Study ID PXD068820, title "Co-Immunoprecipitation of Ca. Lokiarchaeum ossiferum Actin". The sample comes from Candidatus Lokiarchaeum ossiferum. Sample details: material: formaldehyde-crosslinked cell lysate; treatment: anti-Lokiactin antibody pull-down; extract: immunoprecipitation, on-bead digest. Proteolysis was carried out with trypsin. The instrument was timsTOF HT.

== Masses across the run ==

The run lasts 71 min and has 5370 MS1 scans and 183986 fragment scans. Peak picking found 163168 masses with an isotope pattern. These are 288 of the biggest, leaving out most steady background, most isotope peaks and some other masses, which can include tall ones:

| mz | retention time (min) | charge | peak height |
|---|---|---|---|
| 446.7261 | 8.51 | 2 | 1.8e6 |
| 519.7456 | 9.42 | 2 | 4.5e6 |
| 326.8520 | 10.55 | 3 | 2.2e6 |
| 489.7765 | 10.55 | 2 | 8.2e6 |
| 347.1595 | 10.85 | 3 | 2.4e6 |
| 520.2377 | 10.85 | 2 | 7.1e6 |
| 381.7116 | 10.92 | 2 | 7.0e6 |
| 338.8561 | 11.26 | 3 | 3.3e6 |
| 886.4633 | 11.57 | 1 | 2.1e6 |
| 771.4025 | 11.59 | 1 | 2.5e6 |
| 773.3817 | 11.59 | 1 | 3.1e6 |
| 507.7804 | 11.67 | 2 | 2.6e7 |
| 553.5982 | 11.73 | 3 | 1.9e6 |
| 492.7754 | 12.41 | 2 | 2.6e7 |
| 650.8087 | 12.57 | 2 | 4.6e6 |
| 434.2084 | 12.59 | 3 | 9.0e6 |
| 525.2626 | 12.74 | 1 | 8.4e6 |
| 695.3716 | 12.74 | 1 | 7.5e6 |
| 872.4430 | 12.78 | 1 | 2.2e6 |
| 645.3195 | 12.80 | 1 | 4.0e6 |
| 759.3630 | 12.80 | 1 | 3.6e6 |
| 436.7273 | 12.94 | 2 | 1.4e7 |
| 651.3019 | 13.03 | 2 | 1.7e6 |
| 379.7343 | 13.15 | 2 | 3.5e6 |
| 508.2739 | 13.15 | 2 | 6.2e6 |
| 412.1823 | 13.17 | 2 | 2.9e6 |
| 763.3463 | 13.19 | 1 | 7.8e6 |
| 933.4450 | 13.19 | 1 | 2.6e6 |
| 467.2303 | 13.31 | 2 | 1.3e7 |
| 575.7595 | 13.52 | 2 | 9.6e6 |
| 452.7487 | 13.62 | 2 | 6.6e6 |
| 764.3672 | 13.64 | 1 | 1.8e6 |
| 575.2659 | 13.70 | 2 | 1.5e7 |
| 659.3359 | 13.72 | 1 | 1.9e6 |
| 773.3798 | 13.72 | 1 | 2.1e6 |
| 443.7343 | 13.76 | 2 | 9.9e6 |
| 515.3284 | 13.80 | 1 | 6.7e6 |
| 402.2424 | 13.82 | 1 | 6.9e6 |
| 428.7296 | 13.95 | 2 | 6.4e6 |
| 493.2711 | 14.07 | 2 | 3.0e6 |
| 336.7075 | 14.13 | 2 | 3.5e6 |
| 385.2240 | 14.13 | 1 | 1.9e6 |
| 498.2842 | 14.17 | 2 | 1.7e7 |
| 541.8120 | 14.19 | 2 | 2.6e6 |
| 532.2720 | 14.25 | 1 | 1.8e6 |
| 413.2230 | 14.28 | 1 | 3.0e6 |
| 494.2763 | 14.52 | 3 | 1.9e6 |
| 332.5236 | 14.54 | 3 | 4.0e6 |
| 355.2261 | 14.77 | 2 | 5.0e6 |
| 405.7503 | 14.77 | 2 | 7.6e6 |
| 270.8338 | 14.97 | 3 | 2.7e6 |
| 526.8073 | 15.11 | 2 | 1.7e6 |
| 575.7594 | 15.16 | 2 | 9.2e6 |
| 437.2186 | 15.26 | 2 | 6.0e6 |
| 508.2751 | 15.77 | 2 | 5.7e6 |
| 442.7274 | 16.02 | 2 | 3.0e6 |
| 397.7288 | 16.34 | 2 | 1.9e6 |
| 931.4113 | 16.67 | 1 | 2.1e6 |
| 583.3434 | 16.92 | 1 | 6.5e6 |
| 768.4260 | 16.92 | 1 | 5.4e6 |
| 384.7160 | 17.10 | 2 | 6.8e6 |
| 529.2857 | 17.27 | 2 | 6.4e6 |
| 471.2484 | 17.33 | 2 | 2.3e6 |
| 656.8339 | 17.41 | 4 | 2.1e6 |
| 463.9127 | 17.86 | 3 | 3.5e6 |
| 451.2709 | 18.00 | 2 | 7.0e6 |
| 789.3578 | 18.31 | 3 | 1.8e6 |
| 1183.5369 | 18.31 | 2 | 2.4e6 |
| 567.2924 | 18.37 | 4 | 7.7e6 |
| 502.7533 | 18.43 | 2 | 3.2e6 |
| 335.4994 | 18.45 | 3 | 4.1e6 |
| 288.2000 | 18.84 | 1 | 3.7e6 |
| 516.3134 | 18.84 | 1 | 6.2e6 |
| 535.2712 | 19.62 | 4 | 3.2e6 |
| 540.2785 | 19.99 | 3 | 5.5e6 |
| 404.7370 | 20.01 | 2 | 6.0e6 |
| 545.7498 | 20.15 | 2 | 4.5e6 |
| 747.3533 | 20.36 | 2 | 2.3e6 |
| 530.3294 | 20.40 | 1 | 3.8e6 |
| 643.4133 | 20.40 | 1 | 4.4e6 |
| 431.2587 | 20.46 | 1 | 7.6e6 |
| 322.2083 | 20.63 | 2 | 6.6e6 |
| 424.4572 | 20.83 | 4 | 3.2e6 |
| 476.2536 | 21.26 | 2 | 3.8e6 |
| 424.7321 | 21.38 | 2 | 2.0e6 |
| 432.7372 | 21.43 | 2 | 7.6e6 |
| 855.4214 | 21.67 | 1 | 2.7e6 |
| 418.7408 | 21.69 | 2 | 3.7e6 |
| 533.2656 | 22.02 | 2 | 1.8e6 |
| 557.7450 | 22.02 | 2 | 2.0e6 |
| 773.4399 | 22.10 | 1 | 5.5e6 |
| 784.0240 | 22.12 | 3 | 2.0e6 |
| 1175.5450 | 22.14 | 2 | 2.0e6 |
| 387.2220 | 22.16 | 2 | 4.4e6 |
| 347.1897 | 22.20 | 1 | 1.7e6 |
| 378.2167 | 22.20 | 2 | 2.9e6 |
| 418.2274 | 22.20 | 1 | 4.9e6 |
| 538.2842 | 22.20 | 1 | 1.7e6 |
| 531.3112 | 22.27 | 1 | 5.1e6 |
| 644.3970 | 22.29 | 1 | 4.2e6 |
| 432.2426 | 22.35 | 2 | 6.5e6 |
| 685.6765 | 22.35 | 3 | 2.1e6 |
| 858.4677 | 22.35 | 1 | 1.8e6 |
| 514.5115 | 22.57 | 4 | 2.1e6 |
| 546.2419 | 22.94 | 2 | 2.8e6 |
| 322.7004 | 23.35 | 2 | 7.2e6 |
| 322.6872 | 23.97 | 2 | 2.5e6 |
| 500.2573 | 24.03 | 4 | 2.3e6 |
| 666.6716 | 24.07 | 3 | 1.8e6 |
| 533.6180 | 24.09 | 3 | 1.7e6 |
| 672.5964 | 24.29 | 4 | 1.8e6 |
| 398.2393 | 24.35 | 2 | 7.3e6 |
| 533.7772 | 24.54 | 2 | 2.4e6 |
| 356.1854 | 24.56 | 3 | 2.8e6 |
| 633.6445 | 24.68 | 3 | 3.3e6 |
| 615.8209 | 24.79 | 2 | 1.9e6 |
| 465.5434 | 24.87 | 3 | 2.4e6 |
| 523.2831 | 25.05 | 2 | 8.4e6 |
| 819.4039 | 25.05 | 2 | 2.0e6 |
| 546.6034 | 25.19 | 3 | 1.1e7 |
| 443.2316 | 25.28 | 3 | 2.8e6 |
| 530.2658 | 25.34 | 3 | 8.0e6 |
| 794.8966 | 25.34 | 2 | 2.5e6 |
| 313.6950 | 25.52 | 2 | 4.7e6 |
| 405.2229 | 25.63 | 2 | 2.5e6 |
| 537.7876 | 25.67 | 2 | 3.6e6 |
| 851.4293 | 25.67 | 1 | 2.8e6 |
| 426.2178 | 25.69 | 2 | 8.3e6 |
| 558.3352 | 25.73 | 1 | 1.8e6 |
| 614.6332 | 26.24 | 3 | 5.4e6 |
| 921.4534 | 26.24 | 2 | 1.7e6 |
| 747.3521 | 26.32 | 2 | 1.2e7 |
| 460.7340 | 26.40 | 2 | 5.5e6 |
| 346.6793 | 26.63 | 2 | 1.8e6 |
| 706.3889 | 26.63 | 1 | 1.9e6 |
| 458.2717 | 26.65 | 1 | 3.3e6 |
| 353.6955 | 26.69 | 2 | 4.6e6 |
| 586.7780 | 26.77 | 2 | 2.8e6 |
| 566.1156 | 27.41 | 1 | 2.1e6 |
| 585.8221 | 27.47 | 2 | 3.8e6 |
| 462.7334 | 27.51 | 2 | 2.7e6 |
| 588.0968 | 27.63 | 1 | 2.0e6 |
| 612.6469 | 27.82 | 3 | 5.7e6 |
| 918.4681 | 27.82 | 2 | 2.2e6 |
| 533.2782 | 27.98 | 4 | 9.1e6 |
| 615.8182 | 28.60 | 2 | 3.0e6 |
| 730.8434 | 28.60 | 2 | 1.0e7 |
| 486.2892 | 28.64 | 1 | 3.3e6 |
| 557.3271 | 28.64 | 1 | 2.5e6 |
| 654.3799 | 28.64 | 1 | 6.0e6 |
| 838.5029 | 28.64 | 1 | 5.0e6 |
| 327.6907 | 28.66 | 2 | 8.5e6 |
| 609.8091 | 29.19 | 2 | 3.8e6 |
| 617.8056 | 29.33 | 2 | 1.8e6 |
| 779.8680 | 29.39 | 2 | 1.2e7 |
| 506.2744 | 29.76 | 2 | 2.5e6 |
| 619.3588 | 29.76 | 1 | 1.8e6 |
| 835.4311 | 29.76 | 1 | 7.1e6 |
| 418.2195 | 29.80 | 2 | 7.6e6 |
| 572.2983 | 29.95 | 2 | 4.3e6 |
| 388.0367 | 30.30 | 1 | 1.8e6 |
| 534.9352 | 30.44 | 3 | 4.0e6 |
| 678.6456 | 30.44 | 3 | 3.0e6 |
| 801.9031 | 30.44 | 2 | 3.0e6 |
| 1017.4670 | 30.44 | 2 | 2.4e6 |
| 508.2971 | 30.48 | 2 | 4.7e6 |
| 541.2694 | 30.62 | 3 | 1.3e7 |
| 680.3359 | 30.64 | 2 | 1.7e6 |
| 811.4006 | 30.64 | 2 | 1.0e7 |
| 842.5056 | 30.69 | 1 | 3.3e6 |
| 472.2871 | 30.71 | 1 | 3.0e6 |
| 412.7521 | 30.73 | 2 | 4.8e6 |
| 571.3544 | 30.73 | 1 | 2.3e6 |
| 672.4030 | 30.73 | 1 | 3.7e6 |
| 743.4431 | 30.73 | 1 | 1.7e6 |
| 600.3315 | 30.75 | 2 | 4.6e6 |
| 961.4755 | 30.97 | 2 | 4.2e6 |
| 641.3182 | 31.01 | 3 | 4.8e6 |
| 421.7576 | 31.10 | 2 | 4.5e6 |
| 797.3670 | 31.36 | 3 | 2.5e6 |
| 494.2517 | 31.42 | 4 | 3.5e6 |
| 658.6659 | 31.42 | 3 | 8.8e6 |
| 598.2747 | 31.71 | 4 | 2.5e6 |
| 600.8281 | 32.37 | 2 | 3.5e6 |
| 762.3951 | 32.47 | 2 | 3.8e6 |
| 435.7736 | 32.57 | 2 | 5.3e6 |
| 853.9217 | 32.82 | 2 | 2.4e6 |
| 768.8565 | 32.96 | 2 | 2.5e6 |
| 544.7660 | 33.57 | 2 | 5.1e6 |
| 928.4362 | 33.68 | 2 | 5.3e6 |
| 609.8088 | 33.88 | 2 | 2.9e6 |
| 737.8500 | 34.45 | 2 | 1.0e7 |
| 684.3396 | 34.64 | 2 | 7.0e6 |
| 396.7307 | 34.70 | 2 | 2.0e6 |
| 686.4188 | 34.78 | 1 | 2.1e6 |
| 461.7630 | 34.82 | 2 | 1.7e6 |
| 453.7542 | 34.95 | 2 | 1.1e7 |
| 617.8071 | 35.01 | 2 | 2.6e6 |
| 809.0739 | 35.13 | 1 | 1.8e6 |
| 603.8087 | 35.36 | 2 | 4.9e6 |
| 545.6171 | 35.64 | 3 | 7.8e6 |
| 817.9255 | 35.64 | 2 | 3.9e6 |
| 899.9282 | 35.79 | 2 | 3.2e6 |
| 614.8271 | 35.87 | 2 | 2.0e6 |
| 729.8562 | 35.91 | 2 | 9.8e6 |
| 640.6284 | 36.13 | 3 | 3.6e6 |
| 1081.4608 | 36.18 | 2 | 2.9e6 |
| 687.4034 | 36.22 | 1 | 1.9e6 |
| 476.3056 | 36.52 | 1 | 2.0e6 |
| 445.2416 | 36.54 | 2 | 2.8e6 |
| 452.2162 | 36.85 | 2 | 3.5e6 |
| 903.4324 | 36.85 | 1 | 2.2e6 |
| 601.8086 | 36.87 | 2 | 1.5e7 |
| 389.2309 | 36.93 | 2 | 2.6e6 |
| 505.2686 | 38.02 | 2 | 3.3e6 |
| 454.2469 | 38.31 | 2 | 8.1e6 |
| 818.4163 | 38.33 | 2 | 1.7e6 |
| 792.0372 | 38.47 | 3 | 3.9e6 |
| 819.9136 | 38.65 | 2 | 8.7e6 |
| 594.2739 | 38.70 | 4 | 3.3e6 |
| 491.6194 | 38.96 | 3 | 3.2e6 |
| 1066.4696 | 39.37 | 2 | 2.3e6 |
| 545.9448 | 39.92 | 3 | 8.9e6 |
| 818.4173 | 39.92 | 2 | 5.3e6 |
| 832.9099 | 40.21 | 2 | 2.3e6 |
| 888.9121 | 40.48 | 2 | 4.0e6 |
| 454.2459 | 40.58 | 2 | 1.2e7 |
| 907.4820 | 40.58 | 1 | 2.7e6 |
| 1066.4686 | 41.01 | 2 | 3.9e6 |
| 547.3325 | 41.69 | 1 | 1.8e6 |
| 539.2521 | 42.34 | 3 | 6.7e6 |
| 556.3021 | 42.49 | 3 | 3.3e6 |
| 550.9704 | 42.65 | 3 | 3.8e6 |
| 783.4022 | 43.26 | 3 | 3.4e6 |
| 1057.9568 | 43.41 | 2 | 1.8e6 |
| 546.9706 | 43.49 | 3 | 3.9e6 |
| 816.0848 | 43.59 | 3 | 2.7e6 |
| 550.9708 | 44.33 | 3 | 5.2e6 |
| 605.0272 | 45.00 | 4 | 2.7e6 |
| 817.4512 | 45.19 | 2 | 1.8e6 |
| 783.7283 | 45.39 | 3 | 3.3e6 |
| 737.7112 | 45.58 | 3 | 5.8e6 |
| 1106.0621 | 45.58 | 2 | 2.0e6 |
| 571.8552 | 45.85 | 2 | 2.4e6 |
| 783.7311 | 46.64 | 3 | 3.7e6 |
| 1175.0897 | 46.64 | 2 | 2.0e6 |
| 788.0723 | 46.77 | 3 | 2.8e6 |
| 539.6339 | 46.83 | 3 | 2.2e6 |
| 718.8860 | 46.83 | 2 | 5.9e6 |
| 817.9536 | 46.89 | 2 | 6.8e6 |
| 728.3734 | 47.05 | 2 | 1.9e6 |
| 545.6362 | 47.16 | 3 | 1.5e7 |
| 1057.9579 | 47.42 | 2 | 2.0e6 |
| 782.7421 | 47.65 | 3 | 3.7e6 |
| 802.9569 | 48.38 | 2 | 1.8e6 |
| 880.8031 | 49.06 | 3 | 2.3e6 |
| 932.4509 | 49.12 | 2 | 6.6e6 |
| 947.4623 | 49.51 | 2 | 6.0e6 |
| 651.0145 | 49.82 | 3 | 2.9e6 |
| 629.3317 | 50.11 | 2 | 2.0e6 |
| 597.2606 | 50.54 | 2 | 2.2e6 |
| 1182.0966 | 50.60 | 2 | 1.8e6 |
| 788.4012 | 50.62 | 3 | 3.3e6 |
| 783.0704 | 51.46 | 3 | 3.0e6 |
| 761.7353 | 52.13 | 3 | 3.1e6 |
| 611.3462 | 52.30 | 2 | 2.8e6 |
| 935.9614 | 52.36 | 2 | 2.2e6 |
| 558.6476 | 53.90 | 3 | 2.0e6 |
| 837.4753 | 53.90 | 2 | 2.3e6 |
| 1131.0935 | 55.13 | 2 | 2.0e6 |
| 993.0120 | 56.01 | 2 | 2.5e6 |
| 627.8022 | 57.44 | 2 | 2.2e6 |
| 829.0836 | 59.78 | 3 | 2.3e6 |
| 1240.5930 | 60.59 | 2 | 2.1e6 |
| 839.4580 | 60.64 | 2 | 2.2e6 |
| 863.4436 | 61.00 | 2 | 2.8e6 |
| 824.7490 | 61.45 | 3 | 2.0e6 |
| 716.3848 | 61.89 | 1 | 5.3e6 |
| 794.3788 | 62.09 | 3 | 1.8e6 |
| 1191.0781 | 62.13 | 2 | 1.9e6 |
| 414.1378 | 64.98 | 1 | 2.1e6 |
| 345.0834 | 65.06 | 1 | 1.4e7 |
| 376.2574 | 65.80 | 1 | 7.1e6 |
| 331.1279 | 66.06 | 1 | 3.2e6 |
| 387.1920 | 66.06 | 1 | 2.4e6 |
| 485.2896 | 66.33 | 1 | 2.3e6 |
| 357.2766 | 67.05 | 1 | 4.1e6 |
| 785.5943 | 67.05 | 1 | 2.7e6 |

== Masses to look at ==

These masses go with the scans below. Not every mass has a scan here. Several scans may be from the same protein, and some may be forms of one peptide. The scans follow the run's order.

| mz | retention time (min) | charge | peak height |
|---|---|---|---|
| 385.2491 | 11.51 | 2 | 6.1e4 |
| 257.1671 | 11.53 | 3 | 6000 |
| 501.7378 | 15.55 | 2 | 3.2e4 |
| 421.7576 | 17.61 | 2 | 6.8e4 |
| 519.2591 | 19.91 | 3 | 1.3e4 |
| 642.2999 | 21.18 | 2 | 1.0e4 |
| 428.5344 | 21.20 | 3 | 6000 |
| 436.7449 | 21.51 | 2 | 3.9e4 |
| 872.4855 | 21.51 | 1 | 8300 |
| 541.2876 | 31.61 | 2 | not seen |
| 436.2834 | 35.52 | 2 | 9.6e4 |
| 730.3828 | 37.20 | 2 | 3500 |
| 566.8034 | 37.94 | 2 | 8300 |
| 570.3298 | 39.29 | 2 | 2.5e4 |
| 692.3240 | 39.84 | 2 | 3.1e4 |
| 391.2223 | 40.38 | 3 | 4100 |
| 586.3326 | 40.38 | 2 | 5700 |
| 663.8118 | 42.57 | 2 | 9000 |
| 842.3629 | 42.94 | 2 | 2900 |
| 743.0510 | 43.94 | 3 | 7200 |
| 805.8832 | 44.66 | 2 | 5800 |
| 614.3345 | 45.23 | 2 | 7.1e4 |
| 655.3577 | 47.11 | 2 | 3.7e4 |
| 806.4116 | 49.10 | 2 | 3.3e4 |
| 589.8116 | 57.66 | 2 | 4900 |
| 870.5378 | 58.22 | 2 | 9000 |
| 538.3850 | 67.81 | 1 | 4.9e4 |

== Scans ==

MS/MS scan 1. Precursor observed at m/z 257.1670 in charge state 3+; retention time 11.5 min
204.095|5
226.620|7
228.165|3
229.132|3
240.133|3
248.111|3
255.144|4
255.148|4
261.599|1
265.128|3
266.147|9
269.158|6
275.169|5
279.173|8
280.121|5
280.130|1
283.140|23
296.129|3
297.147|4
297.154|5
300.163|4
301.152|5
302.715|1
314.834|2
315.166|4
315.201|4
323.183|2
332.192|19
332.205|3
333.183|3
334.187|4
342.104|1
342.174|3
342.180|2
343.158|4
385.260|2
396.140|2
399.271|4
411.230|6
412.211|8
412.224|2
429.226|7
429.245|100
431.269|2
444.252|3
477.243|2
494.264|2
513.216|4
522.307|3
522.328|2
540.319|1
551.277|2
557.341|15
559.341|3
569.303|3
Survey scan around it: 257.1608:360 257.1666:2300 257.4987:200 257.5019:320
Peak labels:
mz,ion
275.169,y2
332.192,y3
429.245,y4
557.341,y5
279.173,y5 2+
315.166,y3-NH3
283.140,int(PGQ)
Candidates, best first:
1. LVKPGQK	fairly high
From: L-erythro-3,5-diaminohexanoate dehydrogenase N-terminal domain-containing protein (NEF87_002591, A0ABY6HUP6)

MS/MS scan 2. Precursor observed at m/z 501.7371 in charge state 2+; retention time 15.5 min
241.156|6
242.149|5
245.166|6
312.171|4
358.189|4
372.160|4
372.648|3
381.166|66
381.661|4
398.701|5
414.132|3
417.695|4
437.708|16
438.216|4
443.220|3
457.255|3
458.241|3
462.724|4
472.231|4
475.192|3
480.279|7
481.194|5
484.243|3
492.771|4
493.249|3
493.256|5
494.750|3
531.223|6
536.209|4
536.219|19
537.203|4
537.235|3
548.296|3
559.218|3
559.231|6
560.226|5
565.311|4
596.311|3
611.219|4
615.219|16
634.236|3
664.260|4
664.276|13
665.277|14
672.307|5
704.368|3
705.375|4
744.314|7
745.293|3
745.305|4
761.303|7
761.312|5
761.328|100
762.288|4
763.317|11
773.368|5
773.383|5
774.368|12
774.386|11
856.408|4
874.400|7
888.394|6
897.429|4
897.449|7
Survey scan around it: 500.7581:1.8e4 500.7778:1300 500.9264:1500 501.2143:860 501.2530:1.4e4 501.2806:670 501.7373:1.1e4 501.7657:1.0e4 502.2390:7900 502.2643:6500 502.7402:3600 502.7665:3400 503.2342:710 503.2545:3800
Peak labels:
mz,ion
536.209,y4
664.276,y5
761.328,y6
381.166,y6 2+
874.400,y7
437.708,y7 2+
242.149,b3
372.160,y6-H2O 2+
372.648,y6-NH3 2+
856.408,y7-H2O
615.219,int(PQNC[Carbamidomethyl]D)
Candidates, best first:
1. GALPQNC[Carbamidomethyl]DK	fairly high
From: L-erythro-3,5-diaminohexanoate dehydrogenase N-terminal domain-containing protein (NEF87_002591, A0ABY6HUP6)

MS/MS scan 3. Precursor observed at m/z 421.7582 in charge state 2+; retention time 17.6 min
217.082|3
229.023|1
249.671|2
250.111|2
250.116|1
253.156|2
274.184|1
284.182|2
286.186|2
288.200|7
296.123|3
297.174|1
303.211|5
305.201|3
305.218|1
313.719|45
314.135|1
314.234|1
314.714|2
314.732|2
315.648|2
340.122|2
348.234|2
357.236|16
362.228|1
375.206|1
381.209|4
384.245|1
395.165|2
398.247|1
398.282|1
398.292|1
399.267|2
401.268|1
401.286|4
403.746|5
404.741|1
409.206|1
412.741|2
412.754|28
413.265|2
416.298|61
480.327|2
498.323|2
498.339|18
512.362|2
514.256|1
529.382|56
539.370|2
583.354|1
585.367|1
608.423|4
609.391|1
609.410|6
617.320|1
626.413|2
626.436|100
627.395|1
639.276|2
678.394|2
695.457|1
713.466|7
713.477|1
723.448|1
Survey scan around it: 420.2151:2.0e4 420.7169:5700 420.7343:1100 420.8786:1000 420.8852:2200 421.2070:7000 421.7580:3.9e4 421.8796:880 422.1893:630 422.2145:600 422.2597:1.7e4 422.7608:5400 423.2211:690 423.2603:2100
Peak labels:
mz,ion
303.211,y2
416.298,y3
529.382,y4
626.436,y5
313.719,y5 2+
713.466,y6
357.236,y6 2+
217.082,b2
314.135,b3
286.186,y2-NH3
399.267,y3-NH3
512.362,y4-NH3
609.410,y5-NH3
695.457,y6-H2O
348.234,y6-H2O 2+
296.123,b3-H2O
409.206,b4-H2O
678.394,b6-H2O
412.754,parent-H2O 2+
480.327,int(PILR)
Candidates, best first:
1. ESPILRK	high
From: L-erythro-3,5-diaminohexanoate dehydrogenase N-terminal domain-containing protein (NEF87_002591, A0ABY6HUP6)

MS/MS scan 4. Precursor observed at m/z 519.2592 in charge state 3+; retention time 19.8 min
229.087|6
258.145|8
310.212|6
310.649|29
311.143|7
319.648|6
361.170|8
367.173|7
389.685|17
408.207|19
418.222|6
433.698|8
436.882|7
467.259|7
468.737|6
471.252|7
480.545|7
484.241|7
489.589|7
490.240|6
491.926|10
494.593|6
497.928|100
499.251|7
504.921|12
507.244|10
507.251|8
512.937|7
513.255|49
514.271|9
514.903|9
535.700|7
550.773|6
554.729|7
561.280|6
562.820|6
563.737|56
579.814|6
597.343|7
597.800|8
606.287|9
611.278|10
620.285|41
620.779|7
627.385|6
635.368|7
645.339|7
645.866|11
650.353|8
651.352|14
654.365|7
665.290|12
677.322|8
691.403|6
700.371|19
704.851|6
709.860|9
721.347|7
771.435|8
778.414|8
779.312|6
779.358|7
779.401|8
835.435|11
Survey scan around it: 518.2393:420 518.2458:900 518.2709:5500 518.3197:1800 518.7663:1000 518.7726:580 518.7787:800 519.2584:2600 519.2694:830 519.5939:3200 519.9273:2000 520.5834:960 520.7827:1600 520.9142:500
Peak labels:
mz,ion
778.414,y8
835.435,y9
418.222,y9 2+
468.737,y10 2+
709.860,y14 2+
408.207,b3
620.285,b5
310.649,b5 2+
721.347,b6
361.170,b6 2+
389.685,b7 2+
563.737,b11 2+
627.385,y7-CH4SO
771.435,y9-CH4SO
554.729,b11-H2O 2+
611.278,b12-H2O 2+
497.928,parent-CH4SO 3+
513.255,parent-H2O 3+
Candidates, best first:
1. HRNPDTGSGGM[Oxidation]LLGK	fairly high
From: L-erythro-3,5-diaminohexanoate dehydrogenase N-terminal domain-containing protein (NEF87_002591, A0ABY6HUP6)

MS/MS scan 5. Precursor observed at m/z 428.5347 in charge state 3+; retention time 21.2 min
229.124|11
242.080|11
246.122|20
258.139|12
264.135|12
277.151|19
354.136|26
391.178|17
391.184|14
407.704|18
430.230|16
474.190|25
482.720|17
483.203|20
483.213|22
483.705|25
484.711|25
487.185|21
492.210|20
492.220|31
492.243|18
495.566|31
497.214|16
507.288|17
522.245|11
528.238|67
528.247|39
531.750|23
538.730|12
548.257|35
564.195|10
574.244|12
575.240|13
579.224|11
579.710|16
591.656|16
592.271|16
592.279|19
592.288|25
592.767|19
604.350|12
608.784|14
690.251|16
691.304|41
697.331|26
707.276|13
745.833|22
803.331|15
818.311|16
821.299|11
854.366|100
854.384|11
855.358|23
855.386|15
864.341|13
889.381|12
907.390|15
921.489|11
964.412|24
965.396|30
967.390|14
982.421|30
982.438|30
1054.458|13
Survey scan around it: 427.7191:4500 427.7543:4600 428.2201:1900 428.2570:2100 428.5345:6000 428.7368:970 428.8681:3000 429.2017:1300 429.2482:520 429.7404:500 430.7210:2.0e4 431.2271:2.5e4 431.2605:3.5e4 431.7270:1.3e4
Peak labels:
mz,ion
391.184,y3
528.238,y4
691.304,y5
854.366,y6
982.421,y7
548.257,y8 2+
430.230,b4
964.412,y7-H2O
965.396,y7-NH3
483.203,y7-NH3 2+
492.243,int(SIQY)
Candidates, best first:
1. TSIQYYHDEK	high
From: DUF2785 domain-containing protein (NEF87_001916, A0ABY6HSV3)

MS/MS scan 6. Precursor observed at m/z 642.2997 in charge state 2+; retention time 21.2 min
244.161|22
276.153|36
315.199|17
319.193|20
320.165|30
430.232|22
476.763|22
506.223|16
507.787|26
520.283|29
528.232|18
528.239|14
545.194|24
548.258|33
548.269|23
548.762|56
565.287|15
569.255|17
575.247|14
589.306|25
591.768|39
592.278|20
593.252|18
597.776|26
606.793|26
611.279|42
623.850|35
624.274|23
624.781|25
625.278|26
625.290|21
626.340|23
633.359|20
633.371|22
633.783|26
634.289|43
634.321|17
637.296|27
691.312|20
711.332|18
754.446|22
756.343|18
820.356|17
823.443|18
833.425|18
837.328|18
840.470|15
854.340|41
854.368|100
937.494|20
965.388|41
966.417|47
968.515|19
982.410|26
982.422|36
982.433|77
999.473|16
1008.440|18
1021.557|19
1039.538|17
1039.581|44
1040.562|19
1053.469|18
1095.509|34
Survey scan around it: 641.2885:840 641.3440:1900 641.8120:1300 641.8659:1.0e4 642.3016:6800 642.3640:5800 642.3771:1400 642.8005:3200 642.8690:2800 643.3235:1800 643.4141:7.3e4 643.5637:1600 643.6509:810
Same neutral mass as scan 5, at another charge and at about the same time. The peaks in common include scan 5's b4, y4, y5, y6, y7 and y8 2+.
Peak labels:
mz,ion
276.153,y2
528.239,y4
691.312,y5
854.368,y6
982.422,y7
1095.509,y8
548.258,y8 2+
591.768,y9 2+
430.232,b4
756.343,b6
1008.440,b8
569.255,b9 2+
837.328,y6-NH3
965.388,y7-NH3
633.783,parent-NH3 2+
Candidates, best first:
1. TSIQYYHDEK	high
From: DUF2785 domain-containing protein (NEF87_001916, A0ABY6HSV3)

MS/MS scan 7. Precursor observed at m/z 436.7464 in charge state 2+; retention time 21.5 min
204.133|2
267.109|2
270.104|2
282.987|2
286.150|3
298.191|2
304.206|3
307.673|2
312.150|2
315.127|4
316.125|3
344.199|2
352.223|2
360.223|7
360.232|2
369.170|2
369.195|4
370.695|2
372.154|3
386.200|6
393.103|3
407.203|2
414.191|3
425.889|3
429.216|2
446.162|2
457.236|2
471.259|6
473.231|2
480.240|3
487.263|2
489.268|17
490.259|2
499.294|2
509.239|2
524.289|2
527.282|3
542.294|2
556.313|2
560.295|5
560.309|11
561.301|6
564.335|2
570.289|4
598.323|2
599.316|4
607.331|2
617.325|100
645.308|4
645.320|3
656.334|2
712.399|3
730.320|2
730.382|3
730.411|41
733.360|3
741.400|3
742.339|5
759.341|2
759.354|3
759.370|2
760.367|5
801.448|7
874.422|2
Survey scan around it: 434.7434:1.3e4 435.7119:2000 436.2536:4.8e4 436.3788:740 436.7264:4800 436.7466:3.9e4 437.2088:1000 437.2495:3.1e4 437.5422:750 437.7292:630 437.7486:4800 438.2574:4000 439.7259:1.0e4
Peak labels:
mz,ion
204.133,y2
360.223,y4
489.268,y5
560.309,y6
617.325,y7
730.411,y8
801.448,y9
570.289,b7
471.259,y5-H2O
542.294,y6-H2O
599.316,y7-H2O
712.399,y8-H2O
Candidates, best first:
1. AALGAEGVGK	high
From: L-erythro-3,5-diaminohexanoate dehydrogenase N-terminal domain-containing protein (NEF87_002591, A0ABY6HUP6)

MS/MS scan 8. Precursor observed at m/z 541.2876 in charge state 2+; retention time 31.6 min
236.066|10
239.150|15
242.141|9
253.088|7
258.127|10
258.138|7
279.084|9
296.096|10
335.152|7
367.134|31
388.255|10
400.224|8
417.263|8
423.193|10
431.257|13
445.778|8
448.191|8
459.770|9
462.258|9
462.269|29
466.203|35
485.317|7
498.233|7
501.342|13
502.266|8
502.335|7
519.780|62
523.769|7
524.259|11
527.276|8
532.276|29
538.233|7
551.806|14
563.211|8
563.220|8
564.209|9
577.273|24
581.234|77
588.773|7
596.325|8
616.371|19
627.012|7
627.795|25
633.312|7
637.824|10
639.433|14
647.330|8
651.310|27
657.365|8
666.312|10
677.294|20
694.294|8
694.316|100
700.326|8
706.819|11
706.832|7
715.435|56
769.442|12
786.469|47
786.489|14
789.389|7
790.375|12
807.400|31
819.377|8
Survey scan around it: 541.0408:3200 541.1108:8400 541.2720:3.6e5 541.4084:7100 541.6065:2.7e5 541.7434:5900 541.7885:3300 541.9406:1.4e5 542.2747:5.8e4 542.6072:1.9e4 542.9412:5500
Peak labels: none made
Candidates, best first: unassigned

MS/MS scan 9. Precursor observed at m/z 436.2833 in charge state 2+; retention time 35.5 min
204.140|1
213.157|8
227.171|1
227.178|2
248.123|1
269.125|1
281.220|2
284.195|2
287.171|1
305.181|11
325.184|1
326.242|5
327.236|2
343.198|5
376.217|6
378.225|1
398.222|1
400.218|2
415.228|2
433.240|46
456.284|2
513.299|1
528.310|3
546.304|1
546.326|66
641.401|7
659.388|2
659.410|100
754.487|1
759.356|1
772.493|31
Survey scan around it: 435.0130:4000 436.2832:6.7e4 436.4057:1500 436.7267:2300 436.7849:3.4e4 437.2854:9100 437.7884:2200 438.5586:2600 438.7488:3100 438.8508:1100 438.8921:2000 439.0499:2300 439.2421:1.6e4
Peak labels:
mz,ion
305.181,y3
376.217,y4
433.240,y5
546.326,y6
659.410,y7
772.493,y8
213.157,b2
326.242,b3
287.171,y3-H2O
415.228,y5-H2O
528.310,y6-H2O
641.401,y7-H2O
754.487,y8-H2O
284.195,int(ILG)
343.198,int(LGAT)
Candidates, best first:
1. VLILGATGK	high
From: L-erythro-3,5-diaminohexanoate dehydrogenase N-terminal domain-containing protein (NEF87_002591, A0ABY6HUP6)

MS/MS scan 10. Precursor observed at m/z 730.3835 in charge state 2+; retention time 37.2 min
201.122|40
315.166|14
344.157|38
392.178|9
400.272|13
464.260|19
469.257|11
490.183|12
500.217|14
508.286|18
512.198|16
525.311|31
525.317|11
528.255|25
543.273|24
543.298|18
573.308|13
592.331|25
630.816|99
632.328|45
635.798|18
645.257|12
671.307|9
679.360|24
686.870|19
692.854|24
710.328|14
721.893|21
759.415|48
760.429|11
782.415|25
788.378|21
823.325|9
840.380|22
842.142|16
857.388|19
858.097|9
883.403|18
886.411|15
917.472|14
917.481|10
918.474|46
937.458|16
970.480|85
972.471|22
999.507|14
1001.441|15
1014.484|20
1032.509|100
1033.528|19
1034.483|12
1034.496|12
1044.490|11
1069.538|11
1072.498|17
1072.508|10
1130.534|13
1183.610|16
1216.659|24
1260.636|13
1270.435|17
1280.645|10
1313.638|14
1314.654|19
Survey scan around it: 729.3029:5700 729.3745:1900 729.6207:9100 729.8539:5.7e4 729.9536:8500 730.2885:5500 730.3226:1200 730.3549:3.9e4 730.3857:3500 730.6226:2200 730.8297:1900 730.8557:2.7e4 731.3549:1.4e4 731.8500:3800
Peak labels:
mz,ion
525.317,y4
759.415,y6
917.481,y8
1032.509,y9
573.308,y10 2+
686.870,y12 2+
201.122,b2
315.166,b3
543.273,b5
788.378,b8
1072.508,b10
1313.638,b12
508.286,y4-NH3
1014.484,y9-H2O
Candidates, best first:
1. SLNIDSASFHQIK	high
From: L-erythro-3,5-diaminohexanoate dehydrogenase N-terminal domain-containing protein (NEF87_002591, A0ABY6HUP6)

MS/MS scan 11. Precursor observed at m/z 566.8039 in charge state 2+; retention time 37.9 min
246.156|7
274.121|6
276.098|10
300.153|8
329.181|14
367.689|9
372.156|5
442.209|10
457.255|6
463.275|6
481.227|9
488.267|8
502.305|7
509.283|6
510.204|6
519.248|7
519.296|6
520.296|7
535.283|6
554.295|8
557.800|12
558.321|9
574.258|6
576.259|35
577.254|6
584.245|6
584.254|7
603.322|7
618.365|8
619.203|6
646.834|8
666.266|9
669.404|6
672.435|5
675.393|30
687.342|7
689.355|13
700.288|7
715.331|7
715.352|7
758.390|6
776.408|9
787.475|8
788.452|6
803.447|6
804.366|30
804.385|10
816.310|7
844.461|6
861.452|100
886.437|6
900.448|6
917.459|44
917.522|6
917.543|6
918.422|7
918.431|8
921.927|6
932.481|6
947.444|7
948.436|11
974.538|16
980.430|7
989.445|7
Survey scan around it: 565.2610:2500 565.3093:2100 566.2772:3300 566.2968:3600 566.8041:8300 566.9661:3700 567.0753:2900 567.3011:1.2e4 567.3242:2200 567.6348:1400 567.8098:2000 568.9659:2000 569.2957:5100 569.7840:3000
Peak labels:
mz,ion
519.296,y5
618.365,y6
675.393,y7
861.452,y9
974.538,y10
329.181,b4
557.800,parent-H2O 2+
Candidates, best first:
1. SALGEGVGMAIK	high
From: VWFA domain-containing protein (NEF87_003043, A0ABY6HTT0)

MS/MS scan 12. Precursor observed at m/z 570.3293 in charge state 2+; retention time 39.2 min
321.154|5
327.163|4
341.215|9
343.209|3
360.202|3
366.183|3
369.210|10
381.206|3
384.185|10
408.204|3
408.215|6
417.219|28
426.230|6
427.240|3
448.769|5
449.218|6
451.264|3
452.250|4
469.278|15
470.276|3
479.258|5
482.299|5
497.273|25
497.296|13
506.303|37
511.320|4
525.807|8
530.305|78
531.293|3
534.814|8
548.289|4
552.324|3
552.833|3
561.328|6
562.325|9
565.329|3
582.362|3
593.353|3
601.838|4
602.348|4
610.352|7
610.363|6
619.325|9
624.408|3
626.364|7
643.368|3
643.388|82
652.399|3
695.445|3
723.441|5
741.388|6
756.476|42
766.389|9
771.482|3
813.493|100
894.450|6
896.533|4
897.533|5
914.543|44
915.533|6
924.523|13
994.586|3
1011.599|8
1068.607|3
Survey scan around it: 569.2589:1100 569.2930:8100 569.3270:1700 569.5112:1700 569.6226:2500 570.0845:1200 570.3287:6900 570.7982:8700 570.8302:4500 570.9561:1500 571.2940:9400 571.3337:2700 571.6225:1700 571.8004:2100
Peak labels:
mz,ion
360.202,y3
417.219,y4
530.305,y5
643.388,y6
756.476,y7
813.493,y8
914.543,y9
1011.599,y10
506.303,y10 2+
1068.607,y11
534.814,y11 2+
327.163,b4
384.185,b5
497.273,b6
610.352,b7
723.441,b8
626.364,y6-NH3
896.533,y9-H2O
897.533,y9-NH3
448.769,y9-H2O 2+
994.586,y10-NH3
497.296,y10-H2O 2+
525.807,y11-H2O 2+
366.183,b5-H2O
479.258,b6-H2O
469.278,a6
582.362,a7
695.445,a8
561.328,parent-H2O 2+
482.299,int(PTGLI)
Candidates, best first:
1. AGPTGLILGNAR	high
From: L-erythro-3,5-diaminohexanoate dehydrogenase N-terminal domain-containing protein (NEF87_002591, A0ABY6HUP6)

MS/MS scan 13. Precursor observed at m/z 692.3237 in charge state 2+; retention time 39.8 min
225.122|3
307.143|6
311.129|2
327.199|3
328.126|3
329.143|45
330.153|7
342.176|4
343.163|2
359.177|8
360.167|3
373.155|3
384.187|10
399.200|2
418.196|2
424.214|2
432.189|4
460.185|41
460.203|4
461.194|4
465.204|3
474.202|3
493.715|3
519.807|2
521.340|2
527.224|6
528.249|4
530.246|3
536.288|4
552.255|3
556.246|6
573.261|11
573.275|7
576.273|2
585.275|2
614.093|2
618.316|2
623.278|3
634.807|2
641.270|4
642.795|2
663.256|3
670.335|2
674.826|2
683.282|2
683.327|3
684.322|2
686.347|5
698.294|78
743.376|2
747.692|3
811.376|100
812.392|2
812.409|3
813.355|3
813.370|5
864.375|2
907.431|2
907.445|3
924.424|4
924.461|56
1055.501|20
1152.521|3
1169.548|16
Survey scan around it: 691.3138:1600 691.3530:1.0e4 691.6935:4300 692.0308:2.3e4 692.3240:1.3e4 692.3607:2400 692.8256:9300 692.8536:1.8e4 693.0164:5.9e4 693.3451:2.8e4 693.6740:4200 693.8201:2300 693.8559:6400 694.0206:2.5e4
Peak labels:
mz,ion
307.143,y2
527.224,y4
641.270,y5
698.294,y6
811.376,y7
924.461,y8
1055.501,y9
528.249,y9 2+
1169.548,y10
585.275,y10 2+
634.807,y11 2+
329.143,b3
460.185,b4
573.275,b5
686.347,b6
743.376,b7
907.431,y8-NH3
1152.521,y10-NH3
311.129,b3-H2O
556.246,b5-NH3
432.189,a4
683.327,parent-H2O 2+
342.176,int(IGNG)
359.177,int(NMI)
Candidates, best first:
1. DVNMIIGNGYC[Carbamidomethyl]K	high
From: L-erythro-3,5-diaminohexanoate dehydrogenase N-terminal domain-containing protein (NEF87_002591, A0ABY6HUP6)

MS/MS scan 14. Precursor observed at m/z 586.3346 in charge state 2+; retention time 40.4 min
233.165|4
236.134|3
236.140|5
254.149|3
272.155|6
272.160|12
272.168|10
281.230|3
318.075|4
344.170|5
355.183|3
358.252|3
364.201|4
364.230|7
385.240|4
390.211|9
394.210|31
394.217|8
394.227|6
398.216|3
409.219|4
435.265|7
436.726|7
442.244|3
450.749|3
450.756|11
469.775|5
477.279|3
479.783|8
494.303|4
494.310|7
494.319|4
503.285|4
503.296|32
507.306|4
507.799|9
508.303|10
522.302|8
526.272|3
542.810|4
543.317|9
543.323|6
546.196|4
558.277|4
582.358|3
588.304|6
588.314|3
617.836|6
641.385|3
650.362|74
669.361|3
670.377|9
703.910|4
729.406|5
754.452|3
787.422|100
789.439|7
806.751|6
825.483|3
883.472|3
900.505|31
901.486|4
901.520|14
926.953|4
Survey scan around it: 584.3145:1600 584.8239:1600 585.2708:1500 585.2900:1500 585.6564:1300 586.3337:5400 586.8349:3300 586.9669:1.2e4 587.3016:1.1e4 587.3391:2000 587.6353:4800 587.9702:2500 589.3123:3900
Peak labels:
mz,ion
390.211,y3
503.296,y4
650.362,y5
787.422,y6
394.217,y6 2+
900.505,y7
450.756,y7 2+
507.306,y8 2+
542.810,y9 2+
272.160,b3
385.240,b4
522.302,b5
669.361,b6
883.472,y7-NH3
442.244,y7-NH3 2+
254.149,b3-H2O
494.310,a5
398.216,int(LHF)
Candidates, best first:
1. SAILHFIQSR	high
From: VWFA domain-containing protein (NEF87_003043, A0ABY6HTT0)

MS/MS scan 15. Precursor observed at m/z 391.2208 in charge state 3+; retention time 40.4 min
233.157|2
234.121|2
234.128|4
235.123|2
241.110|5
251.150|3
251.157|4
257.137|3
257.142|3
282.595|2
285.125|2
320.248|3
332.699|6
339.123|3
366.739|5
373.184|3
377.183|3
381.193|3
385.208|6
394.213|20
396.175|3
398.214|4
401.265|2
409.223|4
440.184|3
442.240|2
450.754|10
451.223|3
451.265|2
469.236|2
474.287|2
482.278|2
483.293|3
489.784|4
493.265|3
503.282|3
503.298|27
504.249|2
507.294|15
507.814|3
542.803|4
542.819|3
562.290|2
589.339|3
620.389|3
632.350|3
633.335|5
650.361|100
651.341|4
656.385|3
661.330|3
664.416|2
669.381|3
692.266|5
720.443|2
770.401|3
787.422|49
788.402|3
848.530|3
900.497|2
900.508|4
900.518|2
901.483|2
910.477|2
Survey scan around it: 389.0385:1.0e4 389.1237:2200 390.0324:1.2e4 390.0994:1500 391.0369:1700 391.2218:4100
The same neutral mass as scan 14, in a different charge state and at about the same time. Recurring here: scan 14's y4, y5, y6, y6 2+, y7, y7 2+, y8 2+ and y9 2+.
Peak labels:
mz,ion
503.298,y4
650.361,y5
787.422,y6
394.213,y6 2+
900.508,y7
450.754,y7 2+
507.294,y8 2+
542.819,y9 2+
669.381,b6
373.184,y3-NH3
632.350,y5-H2O
633.335,y5-NH3
770.401,y6-NH3
385.208,y6-H2O 2+
442.240,y7-NH3 2+
251.150,int(LH)
Candidates, best first:
1. SAILHFIQSR	high
From: VWFA domain-containing protein (NEF87_003043, A0ABY6HTT0)

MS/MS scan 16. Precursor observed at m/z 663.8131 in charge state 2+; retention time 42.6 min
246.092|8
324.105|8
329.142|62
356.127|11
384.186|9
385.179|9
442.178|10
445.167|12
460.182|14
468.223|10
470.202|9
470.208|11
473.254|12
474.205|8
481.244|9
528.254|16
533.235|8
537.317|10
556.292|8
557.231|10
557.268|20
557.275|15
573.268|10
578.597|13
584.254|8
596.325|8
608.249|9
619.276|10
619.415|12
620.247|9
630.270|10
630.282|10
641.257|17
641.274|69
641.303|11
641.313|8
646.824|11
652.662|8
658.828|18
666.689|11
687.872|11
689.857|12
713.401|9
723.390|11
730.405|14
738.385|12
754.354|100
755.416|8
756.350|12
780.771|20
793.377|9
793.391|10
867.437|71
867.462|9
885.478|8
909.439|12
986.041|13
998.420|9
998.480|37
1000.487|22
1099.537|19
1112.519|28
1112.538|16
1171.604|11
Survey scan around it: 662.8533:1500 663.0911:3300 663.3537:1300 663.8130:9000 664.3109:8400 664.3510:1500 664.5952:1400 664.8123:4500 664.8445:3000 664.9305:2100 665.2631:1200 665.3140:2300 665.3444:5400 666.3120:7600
Relative to scan 13, the neutral mass is about 57.02 Da lighter. The peaks in common include scan 13's b3, b4 and b5. Shifted by that mass: scan 13's y4 to 470.208, y5 to 584.254, y6 to 641.274, y7 to 754.354, y8 to 867.437.
Peak labels:
mz,ion
470.208,y4
584.254,y5
641.274,y6
754.354,y7
867.437,y8
998.480,y9
1112.519,y10
329.142,b3
460.182,b4
573.268,b5
442.178,b4-H2O
246.092,int(NM)
Candidates, best first:
1. DVNMIIGNGYCK	high
From: L-erythro-3,5-diaminohexanoate dehydrogenase N-terminal domain-containing protein (NEF87_002591, A0ABY6HUP6)

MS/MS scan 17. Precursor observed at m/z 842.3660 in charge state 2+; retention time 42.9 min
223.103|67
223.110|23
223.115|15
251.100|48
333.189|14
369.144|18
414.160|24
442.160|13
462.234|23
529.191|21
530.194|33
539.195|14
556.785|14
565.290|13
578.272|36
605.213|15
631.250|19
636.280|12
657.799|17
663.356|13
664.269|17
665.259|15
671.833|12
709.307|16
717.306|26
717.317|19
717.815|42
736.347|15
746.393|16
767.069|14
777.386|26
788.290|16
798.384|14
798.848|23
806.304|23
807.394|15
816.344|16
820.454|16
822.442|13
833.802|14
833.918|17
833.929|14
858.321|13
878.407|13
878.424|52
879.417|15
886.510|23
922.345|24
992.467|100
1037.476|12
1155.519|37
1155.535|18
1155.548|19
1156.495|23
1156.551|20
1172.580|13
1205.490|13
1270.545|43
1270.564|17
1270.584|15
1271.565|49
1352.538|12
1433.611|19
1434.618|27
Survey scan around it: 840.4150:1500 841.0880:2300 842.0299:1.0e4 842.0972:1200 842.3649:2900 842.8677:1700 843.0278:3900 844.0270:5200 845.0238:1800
Peak labels: none made
Candidates, best first: unidentified

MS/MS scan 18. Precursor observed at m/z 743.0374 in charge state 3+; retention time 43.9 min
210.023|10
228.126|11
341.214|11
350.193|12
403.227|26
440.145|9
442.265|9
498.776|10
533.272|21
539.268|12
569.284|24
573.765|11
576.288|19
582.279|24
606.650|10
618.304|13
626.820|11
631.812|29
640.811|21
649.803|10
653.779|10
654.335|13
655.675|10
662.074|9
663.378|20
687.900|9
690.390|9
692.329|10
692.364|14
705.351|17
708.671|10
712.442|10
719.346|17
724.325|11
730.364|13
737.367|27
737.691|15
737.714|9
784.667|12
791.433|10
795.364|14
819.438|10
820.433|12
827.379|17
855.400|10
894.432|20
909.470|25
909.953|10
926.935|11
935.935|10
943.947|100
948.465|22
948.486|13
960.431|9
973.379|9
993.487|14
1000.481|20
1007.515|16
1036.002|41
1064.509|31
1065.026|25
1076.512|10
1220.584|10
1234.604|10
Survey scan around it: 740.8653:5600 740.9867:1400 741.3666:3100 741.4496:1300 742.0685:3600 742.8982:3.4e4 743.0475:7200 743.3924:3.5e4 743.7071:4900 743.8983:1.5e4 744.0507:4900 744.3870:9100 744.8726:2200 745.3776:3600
Peak labels:
mz,ion
690.390,y6
819.438,y7
948.465,y8
1076.512,y9
582.279,y10 2+
1234.604,y11
943.947,y17 2+
1000.481,y18 2+
1036.002,y19 2+
1064.509,y20 2+
341.214,b4
993.487,b10
576.288,b12 2+
573.765,y10-NH3 2+
730.364,y13-NH3 2+
631.812,b13-NH3 2+
737.367,parent-NH3 3+
Candidates, best first:
1. VGAISADHLEASQEEDIIAMK	high
From: Imidazolonepropionase (NEF87_001146, A0ABY6HMX3)

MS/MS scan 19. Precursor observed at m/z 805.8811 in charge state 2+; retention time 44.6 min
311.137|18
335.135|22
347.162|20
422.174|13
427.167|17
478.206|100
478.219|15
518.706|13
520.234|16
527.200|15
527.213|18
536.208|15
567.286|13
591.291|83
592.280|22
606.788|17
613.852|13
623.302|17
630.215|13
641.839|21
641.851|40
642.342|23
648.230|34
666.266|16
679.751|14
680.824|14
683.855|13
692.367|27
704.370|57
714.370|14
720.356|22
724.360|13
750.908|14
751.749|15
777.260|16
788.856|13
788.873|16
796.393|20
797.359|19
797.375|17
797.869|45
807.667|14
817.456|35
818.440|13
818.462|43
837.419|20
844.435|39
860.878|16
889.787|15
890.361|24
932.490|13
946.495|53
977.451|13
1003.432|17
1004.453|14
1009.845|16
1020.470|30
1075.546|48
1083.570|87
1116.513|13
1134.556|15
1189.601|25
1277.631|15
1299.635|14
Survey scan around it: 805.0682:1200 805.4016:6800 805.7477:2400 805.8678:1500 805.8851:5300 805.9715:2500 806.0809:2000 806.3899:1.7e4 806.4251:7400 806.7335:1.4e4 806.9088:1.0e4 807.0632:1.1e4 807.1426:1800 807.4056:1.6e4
Peak labels:
mz,ion
347.162,y3
478.206,y4
591.291,y5
704.370,y6
817.456,y7
946.495,y8
1075.546,y9
1189.601,y10
720.356,y12 2+
335.135,b3
422.174,b4
536.208,b5
1020.470,b9
648.230,b6-NH3
777.260,b7-NH3
890.361,b8-NH3
1003.432,b9-NH3
1116.513,b10-NH3
797.359,parent-NH3 2+
Candidates, best first:
1. GNYSNEELLIMGDR	high
From: DUF2785 domain-containing protein (NEF87_001916, A0ABY6HSV3)

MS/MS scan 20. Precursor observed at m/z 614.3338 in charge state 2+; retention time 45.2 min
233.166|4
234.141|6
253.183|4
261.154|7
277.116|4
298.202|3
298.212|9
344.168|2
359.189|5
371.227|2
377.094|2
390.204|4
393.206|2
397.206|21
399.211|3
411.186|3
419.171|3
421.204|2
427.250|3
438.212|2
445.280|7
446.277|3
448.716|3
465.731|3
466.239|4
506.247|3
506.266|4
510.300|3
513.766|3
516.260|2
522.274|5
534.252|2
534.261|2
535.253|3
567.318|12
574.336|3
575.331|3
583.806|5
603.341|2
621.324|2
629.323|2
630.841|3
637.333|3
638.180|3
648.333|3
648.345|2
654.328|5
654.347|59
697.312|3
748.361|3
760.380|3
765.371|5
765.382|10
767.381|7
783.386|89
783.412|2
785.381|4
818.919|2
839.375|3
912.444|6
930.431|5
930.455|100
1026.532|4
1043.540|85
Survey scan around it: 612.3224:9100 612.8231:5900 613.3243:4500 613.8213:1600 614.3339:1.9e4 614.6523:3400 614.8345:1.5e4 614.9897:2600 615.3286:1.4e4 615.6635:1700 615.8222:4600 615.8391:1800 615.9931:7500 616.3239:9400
Peak labels:
mz,ion
234.141,y2
397.206,y3
567.318,y5
654.347,y6
783.386,y7
930.455,y8
465.731,y8 2+
1043.540,y9
522.274,y9 2+
298.212,b3
445.280,b4
765.382,y7-H2O
912.444,y8-H2O
513.766,y9-NH3 2+
277.116,int(FE)
390.204,int(LFE)
421.204,int(SGIY)
Candidates, best first:
1. AILFESGIYSK	high
From: L-erythro-3,5-diaminohexanoate dehydrogenase N-terminal domain-containing protein (NEF87_002591, A0ABY6HUP6)

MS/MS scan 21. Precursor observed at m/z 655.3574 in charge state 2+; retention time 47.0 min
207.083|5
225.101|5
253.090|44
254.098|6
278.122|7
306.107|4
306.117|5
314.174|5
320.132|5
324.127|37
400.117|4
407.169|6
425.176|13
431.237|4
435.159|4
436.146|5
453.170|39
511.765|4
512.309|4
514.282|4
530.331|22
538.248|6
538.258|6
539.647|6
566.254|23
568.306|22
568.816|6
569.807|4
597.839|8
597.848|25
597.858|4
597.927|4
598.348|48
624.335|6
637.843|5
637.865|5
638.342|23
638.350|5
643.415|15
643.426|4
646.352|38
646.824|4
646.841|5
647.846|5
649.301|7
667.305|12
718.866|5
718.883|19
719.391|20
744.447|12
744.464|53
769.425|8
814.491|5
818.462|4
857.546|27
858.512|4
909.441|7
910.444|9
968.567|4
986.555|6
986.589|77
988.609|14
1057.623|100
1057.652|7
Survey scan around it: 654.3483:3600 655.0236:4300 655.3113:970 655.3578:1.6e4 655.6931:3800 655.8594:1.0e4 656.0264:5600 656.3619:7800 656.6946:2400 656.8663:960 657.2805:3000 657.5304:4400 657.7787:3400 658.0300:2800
Peak labels:
mz,ion
530.331,y4
643.415,y5
744.464,y6
857.546,y7
986.589,y8
1057.623,y9
597.848,y10 2+
253.090,b2
324.127,b3
453.170,b4
566.254,b5
667.305,b6
909.441,b8
511.765,b9 2+
568.306,b10 2+
968.567,y8-H2O
306.117,b3-H2O
435.159,b4-H2O
649.301,b6-H2O
225.101,a2
425.176,a4
646.352,parent-H2O 2+
646.841,parent-NH3 2+
314.174,int(AEI)
Candidates, best first:
1. DHAEITLEILR	high
From: L-erythro-3,5-diaminohexanoate dehydrogenase N-terminal domain-containing protein (NEF87_002591, A0ABY6HUP6)

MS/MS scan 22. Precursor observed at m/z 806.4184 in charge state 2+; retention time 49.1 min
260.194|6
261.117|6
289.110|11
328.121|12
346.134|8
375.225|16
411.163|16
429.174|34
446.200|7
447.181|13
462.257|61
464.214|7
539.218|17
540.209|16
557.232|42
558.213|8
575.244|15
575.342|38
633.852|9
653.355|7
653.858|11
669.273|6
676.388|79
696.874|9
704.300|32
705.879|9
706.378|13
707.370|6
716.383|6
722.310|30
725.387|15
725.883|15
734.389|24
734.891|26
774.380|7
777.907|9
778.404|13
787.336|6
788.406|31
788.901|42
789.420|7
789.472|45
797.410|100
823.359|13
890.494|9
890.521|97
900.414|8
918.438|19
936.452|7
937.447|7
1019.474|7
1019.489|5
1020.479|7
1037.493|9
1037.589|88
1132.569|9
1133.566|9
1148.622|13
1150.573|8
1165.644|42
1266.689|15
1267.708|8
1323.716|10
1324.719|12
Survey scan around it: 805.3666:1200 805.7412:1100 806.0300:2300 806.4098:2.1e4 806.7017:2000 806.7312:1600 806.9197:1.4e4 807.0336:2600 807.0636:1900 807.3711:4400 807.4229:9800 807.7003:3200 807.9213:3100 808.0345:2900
Peak labels:
mz,ion
575.342,y5
676.388,y6
789.472,y7
777.907,y13 2+
823.359,b7
936.452,b8
1037.493,b9
918.438,b8-H2O
1019.489,b9-H2O
1020.479,b9-NH3
797.410,parent-H2O 2+
778.404,y13 2+ iso1
937.447,b8 iso1
Candidates, best first:
1. GDNIFFEITKDSIL	low
From: Imidazolonepropionase (NEF87_001146, A0ABY6HMX3), if the peptide is right

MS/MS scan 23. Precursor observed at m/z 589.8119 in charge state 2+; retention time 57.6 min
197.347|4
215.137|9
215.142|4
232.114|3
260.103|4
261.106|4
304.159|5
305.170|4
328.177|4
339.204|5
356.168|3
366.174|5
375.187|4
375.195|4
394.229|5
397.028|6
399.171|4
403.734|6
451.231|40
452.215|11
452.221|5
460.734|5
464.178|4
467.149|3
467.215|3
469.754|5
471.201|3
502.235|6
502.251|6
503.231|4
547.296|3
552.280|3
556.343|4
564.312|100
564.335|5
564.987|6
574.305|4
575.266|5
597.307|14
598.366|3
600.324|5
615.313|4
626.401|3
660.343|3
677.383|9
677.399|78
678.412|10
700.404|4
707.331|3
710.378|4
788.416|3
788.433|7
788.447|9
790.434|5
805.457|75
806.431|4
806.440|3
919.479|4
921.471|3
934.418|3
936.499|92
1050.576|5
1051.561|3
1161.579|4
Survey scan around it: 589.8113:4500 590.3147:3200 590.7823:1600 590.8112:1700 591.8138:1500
Peak labels:
mz,ion
304.159,y2
451.231,y3
564.312,y4
677.399,y5
339.204,y5 2+
805.457,y6
936.499,y7
502.235,b4
615.313,b5
547.296,y4-NH3
788.433,y6-NH3
394.229,y6-H2O 2+
919.479,y7-NH3
356.168,b3-H2O
597.307,b5-H2O
215.137,a2
Candidates, best first:
1. ELMQLLFER	high
From: Imidazolonepropionase (NEF87_001146, A0ABY6HMX3)

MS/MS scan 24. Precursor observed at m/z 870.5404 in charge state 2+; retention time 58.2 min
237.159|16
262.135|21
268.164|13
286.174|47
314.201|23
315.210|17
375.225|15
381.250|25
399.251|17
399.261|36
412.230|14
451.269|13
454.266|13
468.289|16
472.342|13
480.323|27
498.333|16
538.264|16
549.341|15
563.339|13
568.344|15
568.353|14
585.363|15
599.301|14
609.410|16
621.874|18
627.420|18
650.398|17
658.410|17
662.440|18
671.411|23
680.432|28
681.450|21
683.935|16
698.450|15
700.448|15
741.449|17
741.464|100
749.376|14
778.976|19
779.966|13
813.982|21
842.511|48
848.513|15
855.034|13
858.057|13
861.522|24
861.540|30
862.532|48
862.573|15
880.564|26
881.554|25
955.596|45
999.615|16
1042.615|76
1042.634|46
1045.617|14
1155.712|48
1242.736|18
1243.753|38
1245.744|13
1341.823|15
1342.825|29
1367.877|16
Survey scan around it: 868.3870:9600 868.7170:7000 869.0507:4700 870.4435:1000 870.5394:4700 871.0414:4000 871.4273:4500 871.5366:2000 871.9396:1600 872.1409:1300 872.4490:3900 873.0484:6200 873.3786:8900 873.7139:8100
Peak labels:
mz,ion
262.135,y2
375.225,y3
741.464,y6
842.511,y7
955.596,y8
1042.634,y9
1155.712,y10
1242.736,y11
621.874,y11 2+
1341.823,y12
671.411,y12 2+
813.982,y15 2+
286.174,b3
399.261,b4
498.333,b5
585.363,b6
698.450,b7
999.615,b10
268.164,b3-H2O
381.250,b4-H2O
480.323,b5-H2O
680.432,b7-H2O
880.564,b9-H2O
861.522,parent-H2O 2+
Candidates, best first:
1. IATLVSLSLTPLRIDK	high
From: L-erythro-3,5-diaminohexanoate dehydrogenase N-terminal domain-containing protein (NEF87_002591, A0ABY6HUP6)

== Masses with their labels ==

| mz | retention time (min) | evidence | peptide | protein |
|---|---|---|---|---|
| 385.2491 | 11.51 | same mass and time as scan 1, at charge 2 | LVKPGQK | L-erythro-3,5-diaminohexanoate dehydrogenase N-terminal domain-containing protein (A0ABY6HUP6) |
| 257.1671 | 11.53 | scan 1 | LVKPGQK | L-erythro-3,5-diaminohexanoate dehydrogenase N-terminal domain-containing protein (A0ABY6HUP6) |
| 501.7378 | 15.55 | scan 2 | GALPQNC[Carbamidomethyl]DK | L-erythro-3,5-diaminohexanoate dehydrogenase N-terminal domain-containing protein (A0ABY6HUP6) |
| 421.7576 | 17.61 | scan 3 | ESPILRK | L-erythro-3,5-diaminohexanoate dehydrogenase N-terminal domain-containing protein (A0ABY6HUP6) |
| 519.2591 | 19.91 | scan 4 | HRNPDTGSGGM[Oxidation]LLGK | L-erythro-3,5-diaminohexanoate dehydrogenase N-terminal domain-containing protein (A0ABY6HUP6) |
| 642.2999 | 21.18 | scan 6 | TSIQYYHDEK | DUF2785 domain-containing protein (A0ABY6HSV3) |
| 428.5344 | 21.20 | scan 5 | TSIQYYHDEK | DUF2785 domain-containing protein (A0ABY6HSV3) |
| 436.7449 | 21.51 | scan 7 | AALGAEGVGK | L-erythro-3,5-diaminohexanoate dehydrogenase N-terminal domain-containing protein (A0ABY6HUP6) |
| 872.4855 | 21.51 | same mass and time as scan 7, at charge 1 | AALGAEGVGK | L-erythro-3,5-diaminohexanoate dehydrogenase N-terminal domain-containing protein (A0ABY6HUP6) |
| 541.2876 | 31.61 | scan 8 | unassigned | - |
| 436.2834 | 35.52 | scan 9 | VLILGATGK | L-erythro-3,5-diaminohexanoate dehydrogenase N-terminal domain-containing protein (A0ABY6HUP6) |
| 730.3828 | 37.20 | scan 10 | SLNIDSASFHQIK | L-erythro-3,5-diaminohexanoate dehydrogenase N-terminal domain-containing protein (A0ABY6HUP6) |
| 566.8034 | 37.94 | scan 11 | SALGEGVGMAIK | VWFA domain-containing protein (A0ABY6HTT0) |
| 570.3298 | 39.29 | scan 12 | AGPTGLILGNAR | L-erythro-3,5-diaminohexanoate dehydrogenase N-terminal domain-containing protein (A0ABY6HUP6) |
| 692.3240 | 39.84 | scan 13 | DVNMIIGNGYC[Carbamidomethyl]K | L-erythro-3,5-diaminohexanoate dehydrogenase N-terminal domain-containing protein (A0ABY6HUP6) |
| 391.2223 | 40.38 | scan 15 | SAILHFIQSR | VWFA domain-containing protein (A0ABY6HTT0) |
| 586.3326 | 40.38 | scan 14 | SAILHFIQSR | VWFA domain-containing protein (A0ABY6HTT0) |
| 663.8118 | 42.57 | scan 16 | DVNMIIGNGYCK | L-erythro-3,5-diaminohexanoate dehydrogenase N-terminal domain-containing protein (A0ABY6HUP6) |
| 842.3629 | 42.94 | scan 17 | unassigned | - |
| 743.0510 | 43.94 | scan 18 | VGAISADHLEASQEEDIIAMK | Imidazolonepropionase (A0ABY6HMX3) |
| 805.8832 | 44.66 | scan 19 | GNYSNEELLIMGDR | DUF2785 domain-containing protein (A0ABY6HSV3) |
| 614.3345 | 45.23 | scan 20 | AILFESGIYSK | L-erythro-3,5-diaminohexanoate dehydrogenase N-terminal domain-containing protein (A0ABY6HUP6) |
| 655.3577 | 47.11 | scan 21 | DHAEITLEILR | L-erythro-3,5-diaminohexanoate dehydrogenase N-terminal domain-containing protein (A0ABY6HUP6) |
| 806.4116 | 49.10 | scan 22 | GDNIFFEITKDSIL (uncertain) | Imidazolonepropionase (A0ABY6HMX3), if the peptide is right |
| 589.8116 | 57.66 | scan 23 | ELMQLLFER | Imidazolonepropionase (A0ABY6HMX3) |
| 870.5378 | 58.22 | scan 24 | IATLVSLSLTPLRIDK | L-erythro-3,5-diaminohexanoate dehydrogenase N-terminal domain-containing protein (A0ABY6HUP6) |
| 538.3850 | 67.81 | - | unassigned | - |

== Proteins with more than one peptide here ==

- Scans 1, 2, 3, 4, 7, 9, 10, 12, 13, 16, 20, 21 and 24: 12 peptides of L-erythro-3,5-diaminohexanoate dehydrogenase N-terminal domain-containing protein (NEF87_002591, A0ABY6HUP6). These scans cover residues 17-25, 44-56, 80-94, 114-129, 146-156, 182-197, 210-221 and 300-339 of its 346 residues.
- Scans 5, 6 and 19: 2 peptides of DUF2785 domain-containing protein (NEF87_001916, A0ABY6HSV3). These scans cover residues 55-68 and 128-137 of its 307 residues.
- Scans 11, 14 and 15: 2 peptides of VWFA domain-containing protein (NEF87_003043, A0ABY6HTT0). These scans cover residues 16-25 and 75-86 of its 393 residues.
- Scans 18 and 23: 2 peptides of Imidazolonepropionase (NEF87_001146, A0ABY6HMX3). These scans cover residues 133-141 and 273-293 of its 419 residues. Scan 22 may belong here too.